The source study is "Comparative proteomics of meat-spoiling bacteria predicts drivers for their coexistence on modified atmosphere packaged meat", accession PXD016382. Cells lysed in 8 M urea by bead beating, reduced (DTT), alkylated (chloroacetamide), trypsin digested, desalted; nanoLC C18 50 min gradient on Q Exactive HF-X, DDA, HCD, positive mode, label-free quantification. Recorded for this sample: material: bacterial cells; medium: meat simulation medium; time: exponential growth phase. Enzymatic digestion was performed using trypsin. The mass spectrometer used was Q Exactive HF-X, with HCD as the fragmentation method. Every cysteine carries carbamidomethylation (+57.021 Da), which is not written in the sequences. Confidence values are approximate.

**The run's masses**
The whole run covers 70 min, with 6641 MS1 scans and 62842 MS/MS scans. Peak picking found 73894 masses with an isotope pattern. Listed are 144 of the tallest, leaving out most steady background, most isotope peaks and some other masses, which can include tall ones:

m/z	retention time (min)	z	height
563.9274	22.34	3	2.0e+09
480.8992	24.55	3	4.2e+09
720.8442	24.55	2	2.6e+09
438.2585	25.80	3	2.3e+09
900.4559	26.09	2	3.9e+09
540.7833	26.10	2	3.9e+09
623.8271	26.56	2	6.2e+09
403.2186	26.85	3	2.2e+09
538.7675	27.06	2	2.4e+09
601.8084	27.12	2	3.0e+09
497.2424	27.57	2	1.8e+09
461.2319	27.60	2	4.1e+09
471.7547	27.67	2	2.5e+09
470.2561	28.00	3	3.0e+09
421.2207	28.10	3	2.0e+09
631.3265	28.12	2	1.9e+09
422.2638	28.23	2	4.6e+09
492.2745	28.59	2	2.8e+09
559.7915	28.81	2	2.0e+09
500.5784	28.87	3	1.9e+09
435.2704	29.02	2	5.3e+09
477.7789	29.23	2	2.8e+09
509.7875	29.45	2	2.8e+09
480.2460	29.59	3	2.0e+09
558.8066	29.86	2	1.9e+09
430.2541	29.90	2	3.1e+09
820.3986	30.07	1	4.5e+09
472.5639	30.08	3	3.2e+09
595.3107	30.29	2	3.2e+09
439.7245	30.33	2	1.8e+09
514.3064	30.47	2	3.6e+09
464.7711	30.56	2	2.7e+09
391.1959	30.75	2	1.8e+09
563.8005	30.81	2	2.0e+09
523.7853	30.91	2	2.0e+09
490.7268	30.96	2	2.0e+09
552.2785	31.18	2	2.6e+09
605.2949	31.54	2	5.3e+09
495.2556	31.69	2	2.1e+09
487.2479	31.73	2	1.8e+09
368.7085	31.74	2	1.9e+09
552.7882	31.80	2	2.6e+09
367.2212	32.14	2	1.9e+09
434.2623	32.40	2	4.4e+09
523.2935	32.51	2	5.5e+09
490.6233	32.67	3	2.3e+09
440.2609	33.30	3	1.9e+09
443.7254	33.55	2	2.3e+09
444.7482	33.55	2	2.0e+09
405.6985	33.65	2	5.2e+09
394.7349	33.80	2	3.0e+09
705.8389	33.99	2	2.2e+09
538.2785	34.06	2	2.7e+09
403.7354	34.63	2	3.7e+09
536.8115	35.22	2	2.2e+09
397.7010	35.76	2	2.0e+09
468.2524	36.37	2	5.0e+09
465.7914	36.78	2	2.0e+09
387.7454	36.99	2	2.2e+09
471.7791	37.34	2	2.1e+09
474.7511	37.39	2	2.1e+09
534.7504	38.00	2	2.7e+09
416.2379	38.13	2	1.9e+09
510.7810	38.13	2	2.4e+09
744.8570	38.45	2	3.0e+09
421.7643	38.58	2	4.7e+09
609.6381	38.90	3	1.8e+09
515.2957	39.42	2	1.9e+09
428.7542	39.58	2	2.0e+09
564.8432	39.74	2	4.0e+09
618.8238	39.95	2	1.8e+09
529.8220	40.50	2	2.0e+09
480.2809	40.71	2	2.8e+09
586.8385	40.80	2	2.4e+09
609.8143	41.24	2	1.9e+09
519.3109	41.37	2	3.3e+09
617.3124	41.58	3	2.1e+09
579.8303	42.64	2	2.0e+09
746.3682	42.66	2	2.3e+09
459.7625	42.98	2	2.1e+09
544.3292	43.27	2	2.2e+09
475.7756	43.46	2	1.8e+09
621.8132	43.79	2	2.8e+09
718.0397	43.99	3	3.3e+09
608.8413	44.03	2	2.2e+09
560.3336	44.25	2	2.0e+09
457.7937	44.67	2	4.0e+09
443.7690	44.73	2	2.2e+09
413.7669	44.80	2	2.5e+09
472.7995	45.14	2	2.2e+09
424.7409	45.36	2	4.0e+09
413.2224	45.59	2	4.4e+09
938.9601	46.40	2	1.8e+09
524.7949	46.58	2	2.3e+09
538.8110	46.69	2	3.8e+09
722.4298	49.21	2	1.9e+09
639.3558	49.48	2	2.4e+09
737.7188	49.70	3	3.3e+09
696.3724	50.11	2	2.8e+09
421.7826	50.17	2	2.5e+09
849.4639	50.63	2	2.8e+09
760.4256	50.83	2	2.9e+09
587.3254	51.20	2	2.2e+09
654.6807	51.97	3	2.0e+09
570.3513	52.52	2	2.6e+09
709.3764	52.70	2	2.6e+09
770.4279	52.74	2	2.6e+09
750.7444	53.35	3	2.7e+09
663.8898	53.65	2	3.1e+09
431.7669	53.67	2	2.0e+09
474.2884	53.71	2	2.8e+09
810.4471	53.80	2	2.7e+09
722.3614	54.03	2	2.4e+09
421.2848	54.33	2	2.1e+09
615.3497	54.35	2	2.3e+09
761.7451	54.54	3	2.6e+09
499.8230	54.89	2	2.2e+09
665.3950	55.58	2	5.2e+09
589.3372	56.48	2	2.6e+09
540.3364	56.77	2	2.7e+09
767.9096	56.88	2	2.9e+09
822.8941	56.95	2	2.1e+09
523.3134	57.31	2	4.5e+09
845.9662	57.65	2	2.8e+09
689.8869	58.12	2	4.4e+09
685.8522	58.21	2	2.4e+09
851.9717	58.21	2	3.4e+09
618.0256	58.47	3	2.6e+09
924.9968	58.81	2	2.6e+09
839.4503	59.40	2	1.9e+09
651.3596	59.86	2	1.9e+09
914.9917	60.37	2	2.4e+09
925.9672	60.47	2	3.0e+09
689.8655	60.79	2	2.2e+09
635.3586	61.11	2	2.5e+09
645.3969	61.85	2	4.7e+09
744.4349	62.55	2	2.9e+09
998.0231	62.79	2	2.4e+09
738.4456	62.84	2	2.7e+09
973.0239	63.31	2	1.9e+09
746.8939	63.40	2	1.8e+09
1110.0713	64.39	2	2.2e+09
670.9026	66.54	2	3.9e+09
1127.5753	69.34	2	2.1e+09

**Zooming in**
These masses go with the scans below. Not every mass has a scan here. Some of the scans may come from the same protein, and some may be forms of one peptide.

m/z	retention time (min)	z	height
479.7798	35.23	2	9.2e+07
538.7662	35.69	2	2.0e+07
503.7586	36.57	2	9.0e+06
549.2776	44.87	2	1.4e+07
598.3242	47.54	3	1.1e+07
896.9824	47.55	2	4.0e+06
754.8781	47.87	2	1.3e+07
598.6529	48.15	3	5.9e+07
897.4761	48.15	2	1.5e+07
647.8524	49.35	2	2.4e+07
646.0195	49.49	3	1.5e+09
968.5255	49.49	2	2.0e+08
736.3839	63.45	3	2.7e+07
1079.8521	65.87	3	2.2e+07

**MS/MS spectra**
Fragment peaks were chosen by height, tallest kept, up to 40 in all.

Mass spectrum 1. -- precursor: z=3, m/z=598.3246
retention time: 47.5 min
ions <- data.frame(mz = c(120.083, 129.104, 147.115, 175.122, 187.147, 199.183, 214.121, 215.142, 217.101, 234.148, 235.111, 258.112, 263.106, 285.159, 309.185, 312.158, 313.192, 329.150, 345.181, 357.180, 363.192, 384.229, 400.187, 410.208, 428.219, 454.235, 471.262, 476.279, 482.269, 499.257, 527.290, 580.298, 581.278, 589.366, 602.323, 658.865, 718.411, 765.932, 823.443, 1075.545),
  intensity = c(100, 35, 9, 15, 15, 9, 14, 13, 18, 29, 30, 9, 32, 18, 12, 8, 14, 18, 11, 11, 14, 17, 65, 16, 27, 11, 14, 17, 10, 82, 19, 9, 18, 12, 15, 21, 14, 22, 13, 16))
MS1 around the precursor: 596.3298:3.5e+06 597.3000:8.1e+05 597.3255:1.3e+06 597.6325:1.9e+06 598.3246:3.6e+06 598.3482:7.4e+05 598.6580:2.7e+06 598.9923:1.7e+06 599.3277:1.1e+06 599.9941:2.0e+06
Assignment: FDTILKDNGAEIIESK
Certainty: high
From: Small ribosomal subunit protein bS6 (rpsF, A0AAW9K7K6)
Ions assigned: imm F = 120.083; y1-H2O+ = 129.104; y1+ = 147.115; internal-TI-CO = 187.147; internal-TI = 215.142; y2+ = 234.148; a2+ = 235.111; internal-GAE = 258.112; b2+ = 263.106; y3-H2O+ = 345.181; y3+ = 363.192; internal-LKDN = 471.262; y4+ = 476.279; y5+ = 589.366; y11++ = 602.323; y12++ = 658.865; y14++ = 765.932; y15++ = 823.443

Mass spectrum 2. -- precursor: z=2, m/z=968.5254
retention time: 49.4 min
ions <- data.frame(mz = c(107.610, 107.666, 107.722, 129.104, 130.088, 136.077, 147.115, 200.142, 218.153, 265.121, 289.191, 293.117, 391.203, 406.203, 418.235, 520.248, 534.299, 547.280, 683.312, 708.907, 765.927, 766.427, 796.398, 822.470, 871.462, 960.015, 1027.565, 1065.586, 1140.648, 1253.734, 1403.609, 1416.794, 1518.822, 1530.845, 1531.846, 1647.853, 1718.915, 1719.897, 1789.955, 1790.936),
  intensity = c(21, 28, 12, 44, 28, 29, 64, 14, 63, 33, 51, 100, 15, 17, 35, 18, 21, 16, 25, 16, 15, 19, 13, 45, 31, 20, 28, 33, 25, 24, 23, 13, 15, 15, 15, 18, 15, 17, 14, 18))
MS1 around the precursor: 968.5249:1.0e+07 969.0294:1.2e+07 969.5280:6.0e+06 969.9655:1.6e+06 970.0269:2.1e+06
Assignment: YEINYIIRPNIEEAAK
Certainty: high
From: Small ribosomal subunit protein bS6 (rpsF, A0AAW9K7K6)
Ions assigned: y1-H2O+ = 129.104; y1-NH3+ = 130.088; imm Y = 136.077; y1+ = 147.115; y2-H2O+ = 200.142; y2+ = 218.153; a2+ = 265.121; y3+ = 289.191; b2+ = 293.117; internal-INY = 391.203; b3+ = 406.203; y4+ = 418.235; b4+ = 520.248; y5+ = 547.280; b5+ = 683.312; y12++ = 708.907; y13++ = 765.927; y13++ isotope = 766.427; b6+ = 796.398; y14++ = 822.470; y8+ = 871.462; parent-NH3++ = 960.015; y9+ = 1027.565; b8+ = 1065.586; y10+ = 1140.648; y11+ = 1253.734; y12+ = 1416.794; b12+ = 1518.822; y13+ = 1530.845; y13+ isotope = 1531.846; b13+ = 1647.853

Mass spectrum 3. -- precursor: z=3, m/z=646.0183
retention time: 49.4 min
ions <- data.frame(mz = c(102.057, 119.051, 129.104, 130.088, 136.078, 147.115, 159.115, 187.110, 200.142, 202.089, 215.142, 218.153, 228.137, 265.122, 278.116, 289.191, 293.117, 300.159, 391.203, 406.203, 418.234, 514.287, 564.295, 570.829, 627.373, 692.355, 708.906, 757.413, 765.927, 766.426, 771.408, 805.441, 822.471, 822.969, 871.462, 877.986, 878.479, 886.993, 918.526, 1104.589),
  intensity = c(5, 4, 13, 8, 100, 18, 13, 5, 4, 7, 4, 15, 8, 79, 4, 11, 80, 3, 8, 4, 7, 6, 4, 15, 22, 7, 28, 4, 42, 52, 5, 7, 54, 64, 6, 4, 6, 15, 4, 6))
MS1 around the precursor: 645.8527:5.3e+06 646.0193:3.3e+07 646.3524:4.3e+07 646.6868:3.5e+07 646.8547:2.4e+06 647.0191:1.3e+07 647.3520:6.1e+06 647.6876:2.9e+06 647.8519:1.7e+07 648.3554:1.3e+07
Same neutral mass as scan 2, at another charge and at about the same time. Recurring here: scan 2's y1+, y2+, y3+, y4+, y8+, y12++, y13++ and y14++.
Assignment: YEINYIIRPNIEEAAK
Certainty: high
From: Small ribosomal subunit protein bS6 (rpsF, A0AAW9K7K6)
Ions assigned: imm E = 102.057; y1-H2O+ = 129.104; y1-NH3+ = 130.088; imm Y = 136.078; y1+ = 147.115; y2-H2O+ = 200.142; y2+ = 218.153; internal-IN = 228.137; a2+ = 265.122; internal-NY = 278.116; y3+ = 289.191; b2+ = 293.117; internal-INY = 391.203; b3+ = 406.203; y4+ = 418.234; y9++ = 514.287; y10++ = 570.829; y11++ = 627.373; y12++ = 708.906; y13-NH3++ = 757.413; y13++ = 765.927; y13++ isotope = 766.426; y14++ = 822.471; y14++ isotope = 822.969; y8+ = 871.462; y15-H2O++ = 877.986; y15-NH3++ = 878.479; y15++ = 886.993
Looks chimeric with: SVGELLQNQFR (2+), giving b2+ = 187.110; y4+ = 564.295; y5+ = 692.355; y6+ = 805.441; y7+ = 918.526; y9+ = 1104.589

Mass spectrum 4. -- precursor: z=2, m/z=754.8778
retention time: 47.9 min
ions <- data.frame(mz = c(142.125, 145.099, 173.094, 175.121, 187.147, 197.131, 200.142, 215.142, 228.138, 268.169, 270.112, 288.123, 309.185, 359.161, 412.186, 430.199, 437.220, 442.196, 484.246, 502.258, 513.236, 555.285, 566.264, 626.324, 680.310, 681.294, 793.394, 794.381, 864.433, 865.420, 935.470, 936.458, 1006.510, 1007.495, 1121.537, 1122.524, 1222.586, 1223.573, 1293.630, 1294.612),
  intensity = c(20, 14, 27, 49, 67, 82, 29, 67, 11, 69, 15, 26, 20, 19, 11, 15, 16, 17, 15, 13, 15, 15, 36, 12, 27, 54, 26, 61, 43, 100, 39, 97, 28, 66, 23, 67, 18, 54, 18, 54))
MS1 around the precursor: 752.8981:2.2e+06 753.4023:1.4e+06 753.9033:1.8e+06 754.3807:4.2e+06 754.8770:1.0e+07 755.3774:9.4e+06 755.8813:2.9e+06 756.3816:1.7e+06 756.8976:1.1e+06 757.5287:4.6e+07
Assignment: LTATDAAAIN(deam)EFDR
Certainty: high
From: Small ribosomal subunit protein bS6 (rpsF, A0AAW9K7K6)
Ions assigned: internal-TA-CO = 145.099; internal-TA = 173.094; y1+ = 175.121; a2+ = 187.147; b2-H2O+ = 197.131; b2+ = 215.142; b3-H2O+ = 268.169; internal-ATD-H2O = 270.112; internal-ATD = 288.123; internal-ATDA = 359.161; y3+ = 437.220; b5-H2O+ = 484.246; b5+ = 502.258; b6-H2O+ = 555.285; y4+ = 566.264; b7-H2O+ = 626.324; y5+ = 681.294; y6+ = 794.381; y7+ = 865.420; y8+ = 936.458; y9+ = 1007.495; y10+ = 1122.524; y11+ = 1223.573; y12+ = 1294.612

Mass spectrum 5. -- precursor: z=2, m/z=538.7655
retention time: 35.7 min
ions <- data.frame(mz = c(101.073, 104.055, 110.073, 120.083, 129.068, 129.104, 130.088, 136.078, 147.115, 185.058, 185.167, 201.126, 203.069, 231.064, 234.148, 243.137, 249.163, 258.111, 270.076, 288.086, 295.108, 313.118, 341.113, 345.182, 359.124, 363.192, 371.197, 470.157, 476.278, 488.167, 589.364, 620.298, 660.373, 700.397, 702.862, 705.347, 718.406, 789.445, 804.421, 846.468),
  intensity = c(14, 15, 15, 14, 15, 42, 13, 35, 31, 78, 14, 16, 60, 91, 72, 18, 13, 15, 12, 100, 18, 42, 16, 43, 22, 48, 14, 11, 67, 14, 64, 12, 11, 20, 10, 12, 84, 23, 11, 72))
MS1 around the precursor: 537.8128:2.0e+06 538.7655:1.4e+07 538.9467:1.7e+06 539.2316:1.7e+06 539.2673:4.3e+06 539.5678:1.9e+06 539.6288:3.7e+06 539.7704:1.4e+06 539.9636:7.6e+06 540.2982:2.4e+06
Compared with scan 1, the neutral mass is about 716.44 Da lighter. Recurring here: scan 1's y1+, y2+, y3+, y4+ and y5+.
Assignment: DN(deam)GAEIIESK
Certainty: high
From: Small ribosomal subunit protein bS6 (rpsF, A0AAW9K7K6)
Ions assigned: internal-GA-CO = 101.073; internal-GA = 129.068; y1-H2O+ = 129.104; y1-NH3+ = 130.088; y1+ = 147.115; a2+ = 203.069; b2+ = 231.064; y2+ = 234.148; internal-EI = 243.137; internal-GAE = 258.111; b3-H2O+ = 270.076; b3+ = 288.086; b4-H2O+ = 341.113; y3-H2O+ = 345.182; b4+ = 359.124; y3+ = 363.192; internal-GAEI = 371.197; b5-H2O+ = 470.157; y4+ = 476.278; b5+ = 488.167; y5+ = 589.364; y6-H2O+ = 700.397; y6+ = 718.406; y7+ = 789.445; y8+ = 846.468

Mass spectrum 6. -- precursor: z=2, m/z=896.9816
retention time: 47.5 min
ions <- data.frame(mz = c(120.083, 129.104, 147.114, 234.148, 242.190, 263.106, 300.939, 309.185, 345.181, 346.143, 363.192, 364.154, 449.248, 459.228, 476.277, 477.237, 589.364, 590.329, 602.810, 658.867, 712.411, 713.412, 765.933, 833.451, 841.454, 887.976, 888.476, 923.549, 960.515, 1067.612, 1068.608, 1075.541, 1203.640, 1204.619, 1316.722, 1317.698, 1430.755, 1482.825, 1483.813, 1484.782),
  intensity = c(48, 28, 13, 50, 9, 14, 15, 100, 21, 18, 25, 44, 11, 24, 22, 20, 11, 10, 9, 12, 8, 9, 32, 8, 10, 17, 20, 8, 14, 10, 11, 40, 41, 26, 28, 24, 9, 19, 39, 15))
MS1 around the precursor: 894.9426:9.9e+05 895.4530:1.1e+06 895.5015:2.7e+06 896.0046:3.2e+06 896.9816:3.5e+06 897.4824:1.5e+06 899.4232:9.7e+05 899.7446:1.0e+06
Same neutral mass as scan 1, at another charge and at about the same time. The peaks in common include that scan's b2+, y1+, y2+, y3+, y4+, y5+, y12++ and y14++.
Assignment: FDTILKDNGAEIIESK
Certainty: high
From: Small ribosomal subunit protein bS6 (rpsF, A0AAW9K7K6)
Ions assigned: imm F = 120.083; y1-H2O+ = 129.104; y1+ = 147.114; y2+ = 234.148; internal-LK = 242.190; b2+ = 263.106; y3-H2O+ = 345.181; b3-H2O+ = 346.143; y3+ = 363.192; b3+ = 364.154; a4+ = 449.248; b4-H2O+ = 459.228; y4+ = 476.277; b4+ = 477.237; y5+ = 589.364; b5+ = 590.329; b11++ = 602.810; y12++ = 658.867; y14++ = 765.933; b7+ = 833.451; parent-H2O++ = 887.976; parent-NH3++ = 888.476; y9+ = 960.515; y11+ = 1203.640; y12+ = 1316.722; b12+ = 1317.698

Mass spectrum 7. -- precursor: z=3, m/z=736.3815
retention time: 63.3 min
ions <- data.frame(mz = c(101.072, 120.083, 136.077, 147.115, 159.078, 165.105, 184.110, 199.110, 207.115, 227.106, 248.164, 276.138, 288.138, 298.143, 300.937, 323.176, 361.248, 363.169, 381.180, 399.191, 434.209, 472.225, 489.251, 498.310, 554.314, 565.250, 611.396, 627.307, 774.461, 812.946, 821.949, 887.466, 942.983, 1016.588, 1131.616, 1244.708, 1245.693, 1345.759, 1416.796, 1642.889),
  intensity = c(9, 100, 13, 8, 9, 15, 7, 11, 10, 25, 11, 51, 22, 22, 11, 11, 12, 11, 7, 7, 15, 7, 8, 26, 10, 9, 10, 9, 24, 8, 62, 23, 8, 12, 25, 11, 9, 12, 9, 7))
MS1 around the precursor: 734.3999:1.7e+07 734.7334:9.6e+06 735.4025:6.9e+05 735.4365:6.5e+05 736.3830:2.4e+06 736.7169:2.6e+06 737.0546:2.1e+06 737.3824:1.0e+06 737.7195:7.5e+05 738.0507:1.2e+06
Assignment: ASFQMPEATLDEIYIHLTK
Certainty: high
From: ABC transporter ATP-binding protein (RAK27_15620, A0AAW9K777)
Ions assigned: imm Q = 101.072; imm F = 120.083; imm Y = 136.077; y1+ = 147.115; b2+ = 159.078; internal-PE-CO = 199.110; internal-PE = 227.106; y2+ = 248.164; internal-FQ = 276.138; b3-H2O+ = 288.138; internal-PEA = 298.143; y3+ = 361.248; internal-SFQ = 363.169; internal-PEAT = 399.191; b4+ = 434.209; y4+ = 498.310; b5+ = 565.250; y5+ = 611.396; internal-PEATLD = 627.307; y6+ = 774.461; y14-H2O++ = 812.946; y14++ = 821.949; y15++ = 887.466; y16-NH3++ = 942.983; y8+ = 1016.588; y9+ = 1131.616; y10+ = 1244.708; y11+ = 1345.759; y12+ = 1416.796; y14+ = 1642.889

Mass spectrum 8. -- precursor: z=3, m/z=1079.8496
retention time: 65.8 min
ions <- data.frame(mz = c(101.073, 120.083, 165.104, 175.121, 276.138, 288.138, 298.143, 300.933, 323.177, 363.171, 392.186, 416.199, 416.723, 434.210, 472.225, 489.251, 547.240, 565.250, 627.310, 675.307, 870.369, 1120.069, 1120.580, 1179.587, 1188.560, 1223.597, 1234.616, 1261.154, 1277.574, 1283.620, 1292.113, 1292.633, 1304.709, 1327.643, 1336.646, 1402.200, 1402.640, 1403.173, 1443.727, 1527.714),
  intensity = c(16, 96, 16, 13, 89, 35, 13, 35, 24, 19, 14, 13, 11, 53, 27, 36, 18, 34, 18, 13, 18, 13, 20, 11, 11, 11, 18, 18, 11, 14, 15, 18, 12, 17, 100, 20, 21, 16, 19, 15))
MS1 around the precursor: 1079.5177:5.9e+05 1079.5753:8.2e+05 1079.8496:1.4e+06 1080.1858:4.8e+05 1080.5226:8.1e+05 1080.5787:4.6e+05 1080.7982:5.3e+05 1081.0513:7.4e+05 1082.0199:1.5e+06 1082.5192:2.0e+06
Assignment: ASFQMPEATLDEIYIHLTKEEDQLNDDA isolated at M+1
Certainty: fairly high
From: ABC transporter ATP-binding protein (RAK27_15620, A0AAW9K777)
Ions assigned: imm Q = 101.073; imm F = 120.083; internal-FQ = 276.138; b3-H2O+ = 288.138; internal-PEA = 298.143; internal-SFQ = 363.171; b4-H2O+ = 416.199; b4+ = 434.210; y5+ = 547.240; b5+ = 565.250; internal-PEATLD = 627.310; y6+ = 675.307; y20-NH3++ = 1179.587; y21++ = 1223.597; y11+ = 1277.574; y23-H2O++ = 1327.643; y23++ = 1336.646; b24++ = 1402.200; y13+ = 1527.714

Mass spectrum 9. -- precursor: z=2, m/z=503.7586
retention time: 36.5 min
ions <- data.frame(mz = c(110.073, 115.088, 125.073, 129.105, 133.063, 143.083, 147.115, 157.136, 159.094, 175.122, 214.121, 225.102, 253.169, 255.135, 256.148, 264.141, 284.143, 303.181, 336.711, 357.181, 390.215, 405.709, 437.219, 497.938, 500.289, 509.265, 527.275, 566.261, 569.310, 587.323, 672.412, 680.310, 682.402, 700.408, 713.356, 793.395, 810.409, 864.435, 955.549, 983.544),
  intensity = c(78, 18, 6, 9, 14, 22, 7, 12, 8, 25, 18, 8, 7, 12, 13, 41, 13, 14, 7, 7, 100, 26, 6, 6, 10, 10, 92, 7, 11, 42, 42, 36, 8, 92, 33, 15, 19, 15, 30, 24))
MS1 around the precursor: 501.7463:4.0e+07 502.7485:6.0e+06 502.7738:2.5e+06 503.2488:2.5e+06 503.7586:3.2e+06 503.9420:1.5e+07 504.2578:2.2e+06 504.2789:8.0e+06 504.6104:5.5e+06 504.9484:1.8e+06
Relative to scan 4, this peptide measures about 502.24 Da lighter. The peaks in common include that scan's y1+, y3+ and y4+.
Assignment: AAAINEFDR
Certainty: high
From: Small ribosomal subunit protein bS6 (rpsF, A0AAW9K7K6)
Ions assigned: a2+ = 115.088; b2-H2O+ = 125.073; b2+ = 143.083; y1+ = 175.122; b3+ = 214.121; y3+ = 437.219; y4+ = 566.261; y5+ = 680.310; y6+ = 793.395; y7+ = 864.435

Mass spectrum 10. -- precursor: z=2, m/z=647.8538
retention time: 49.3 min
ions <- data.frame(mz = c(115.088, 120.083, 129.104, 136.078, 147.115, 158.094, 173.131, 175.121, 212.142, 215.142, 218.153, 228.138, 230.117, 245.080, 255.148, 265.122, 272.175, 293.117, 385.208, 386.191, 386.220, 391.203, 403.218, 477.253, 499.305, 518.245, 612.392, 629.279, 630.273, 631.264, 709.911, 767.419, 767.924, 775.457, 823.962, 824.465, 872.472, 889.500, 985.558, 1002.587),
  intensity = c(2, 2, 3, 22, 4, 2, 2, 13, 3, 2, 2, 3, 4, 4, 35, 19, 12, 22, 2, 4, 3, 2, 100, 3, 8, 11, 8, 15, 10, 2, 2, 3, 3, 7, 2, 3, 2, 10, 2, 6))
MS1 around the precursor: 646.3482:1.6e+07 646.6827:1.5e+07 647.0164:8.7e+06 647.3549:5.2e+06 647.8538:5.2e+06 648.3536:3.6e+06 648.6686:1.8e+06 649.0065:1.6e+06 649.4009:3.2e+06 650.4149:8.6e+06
Relative to scan 2, this peptide measures about 641.34 Da lighter. The peaks in common include that scan's b2+. Shifted by that mass: scan 2's y8+ to 230.117 (y2+ here), y9+ to 386.220 (y3+ here), y10+ to 499.305 (y4+ here), y11+ to 612.392 (y5+ here), y12+ to 775.457 (y6+ here).
Assignment: YEINYIIRPN
Certainty: high
From: Small ribosomal subunit protein bS6 (rpsF, A0AAW9K7K6)
Ions assigned: imm Y = 136.078; y2+ = 230.117; a2+ = 265.122; b2+ = 293.117; y3+ = 386.220; internal-INY = 391.203; y4+ = 499.305; y5+ = 612.392; y6+ = 775.457; y7-NH3+ = 872.472; y7+ = 889.500; y8-NH3+ = 985.558; y8+ = 1002.587

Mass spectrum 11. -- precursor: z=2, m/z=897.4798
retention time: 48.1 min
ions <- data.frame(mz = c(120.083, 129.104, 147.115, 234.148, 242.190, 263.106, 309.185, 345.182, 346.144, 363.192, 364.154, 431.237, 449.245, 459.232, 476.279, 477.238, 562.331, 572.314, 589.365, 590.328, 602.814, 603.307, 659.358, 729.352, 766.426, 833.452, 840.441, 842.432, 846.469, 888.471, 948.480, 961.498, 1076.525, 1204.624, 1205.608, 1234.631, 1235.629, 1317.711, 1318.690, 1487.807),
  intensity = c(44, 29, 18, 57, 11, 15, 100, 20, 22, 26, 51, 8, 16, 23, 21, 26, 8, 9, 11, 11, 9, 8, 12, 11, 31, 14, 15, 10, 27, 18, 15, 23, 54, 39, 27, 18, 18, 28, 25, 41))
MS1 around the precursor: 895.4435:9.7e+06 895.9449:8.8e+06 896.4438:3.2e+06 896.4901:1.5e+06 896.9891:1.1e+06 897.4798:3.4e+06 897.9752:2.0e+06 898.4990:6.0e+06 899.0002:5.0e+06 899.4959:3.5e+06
Compared with scan 1, the neutral mass is about 0.99 Da heavier. Recurring here: scan 1's b2+, y1+, y2+, y3+, y4+ and y5+. Moved by the same mass, divided by the ion's charge: scan 1's y11++ to 602.814, y12++ to 659.358, y14++ to 766.426.
Assignment: FDTILKDN(deam)GAEIIESK
Certainty: high
From: Small ribosomal subunit protein bS6 (rpsF, A0AAW9K7K6)
Ions assigned: imm F = 120.083; y1-H2O+ = 129.104; y1+ = 147.115; y2+ = 234.148; internal-LK = 242.190; b2+ = 263.106; y3-H2O+ = 345.182; b3-H2O+ = 346.144; y3+ = 363.192; b3+ = 364.154; a4+ = 449.245; b4-H2O+ = 459.232; y4+ = 476.279; b4+ = 477.238; a5+ = 562.331; b5-H2O+ = 572.314; y5+ = 589.365; b5+ = 590.328; y11++ = 602.814; y12++ = 659.358; y14++ = 766.426; b7+ = 833.452; y8+ = 846.469; parent-H2O++ = 888.471; b8+ = 948.480; y9+ = 961.498; y11+ = 1204.624; y12+ = 1317.711

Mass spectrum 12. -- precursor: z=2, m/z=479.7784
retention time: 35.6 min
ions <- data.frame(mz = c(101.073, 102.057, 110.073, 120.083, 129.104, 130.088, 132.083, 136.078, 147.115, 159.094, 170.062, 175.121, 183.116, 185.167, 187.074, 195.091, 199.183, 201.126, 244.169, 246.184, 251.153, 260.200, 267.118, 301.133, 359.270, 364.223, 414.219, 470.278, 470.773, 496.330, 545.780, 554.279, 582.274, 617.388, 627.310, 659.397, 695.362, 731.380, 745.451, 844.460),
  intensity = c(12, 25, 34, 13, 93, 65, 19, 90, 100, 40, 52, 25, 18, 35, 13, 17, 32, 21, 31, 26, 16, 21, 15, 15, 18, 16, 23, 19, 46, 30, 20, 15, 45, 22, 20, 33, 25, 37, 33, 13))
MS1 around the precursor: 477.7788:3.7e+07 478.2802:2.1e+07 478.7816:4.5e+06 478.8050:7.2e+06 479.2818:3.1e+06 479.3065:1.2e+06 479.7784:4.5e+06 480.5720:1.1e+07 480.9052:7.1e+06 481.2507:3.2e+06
Assignment: EGIYHIVK
Certainty: high
From: Small ribosomal subunit protein bS6 (rpsF, A0AAW9K7K6)
Ions assigned: a1+ = 102.057; imm H = 110.073; y1-H2O+ = 129.104; y1-NH3+ = 130.088; imm Y = 136.078; y1+ = 147.115; b2+ = 187.074; y2+ = 246.184; internal-HI = 251.153; internal-YH = 301.133; y3+ = 359.270; internal-IYH = 414.219; parent-H2O++ = 470.773; y4+ = 496.330; b5-H2O+ = 582.274; y5+ = 659.397; b6-H2O+ = 695.362

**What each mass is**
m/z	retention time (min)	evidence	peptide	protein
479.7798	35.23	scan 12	EGIYHIVK	rpsF
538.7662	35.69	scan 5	DN(deam)GAEIIESK	rpsF
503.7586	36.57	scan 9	AAAINEFDR	rpsF
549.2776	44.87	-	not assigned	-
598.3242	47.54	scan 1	FDTILKDNGAEIIESK	rpsF
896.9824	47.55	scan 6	FDTILKDNGAEIIESK	rpsF
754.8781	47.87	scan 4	LTATDAAAIN(deam)EFDR	rpsF
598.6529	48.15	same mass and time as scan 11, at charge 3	FDTILKDN(deam)GAEIIESK	rpsF
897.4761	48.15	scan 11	FDTILKDN(deam)GAEIIESK	rpsF
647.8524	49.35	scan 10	YEINYIIRPN	rpsF
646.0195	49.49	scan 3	YEINYIIRPNIEEAAK	rpsF
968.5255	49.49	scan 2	YEINYIIRPNIEEAAK	rpsF
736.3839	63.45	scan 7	ASFQMPEATLDEIYIHLTK	ABC transporter ATP-binding protein (A0AAW9K777)
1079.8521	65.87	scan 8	ASFQMPEATLDEIYIHLTKEEDQLNDDA isolated at M+1	ABC transporter ATP-binding protein (A0AAW9K777)

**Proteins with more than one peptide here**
- Scans 1, 2, 3, 4, 5, 6, 9, 10, 11 and 12: 7 peptides of Small ribosomal subunit protein bS6 (rpsF, A0AAW9K7K6). These scans cover residues 7-22, 29-44 and 60-81 of its 99 residues.
- Scans 7 and 8: 2 peptides of ABC transporter ATP-binding protein (RAK27_15620, A0AAW9K777). These scans cover residues 222-249 of its 249 residues.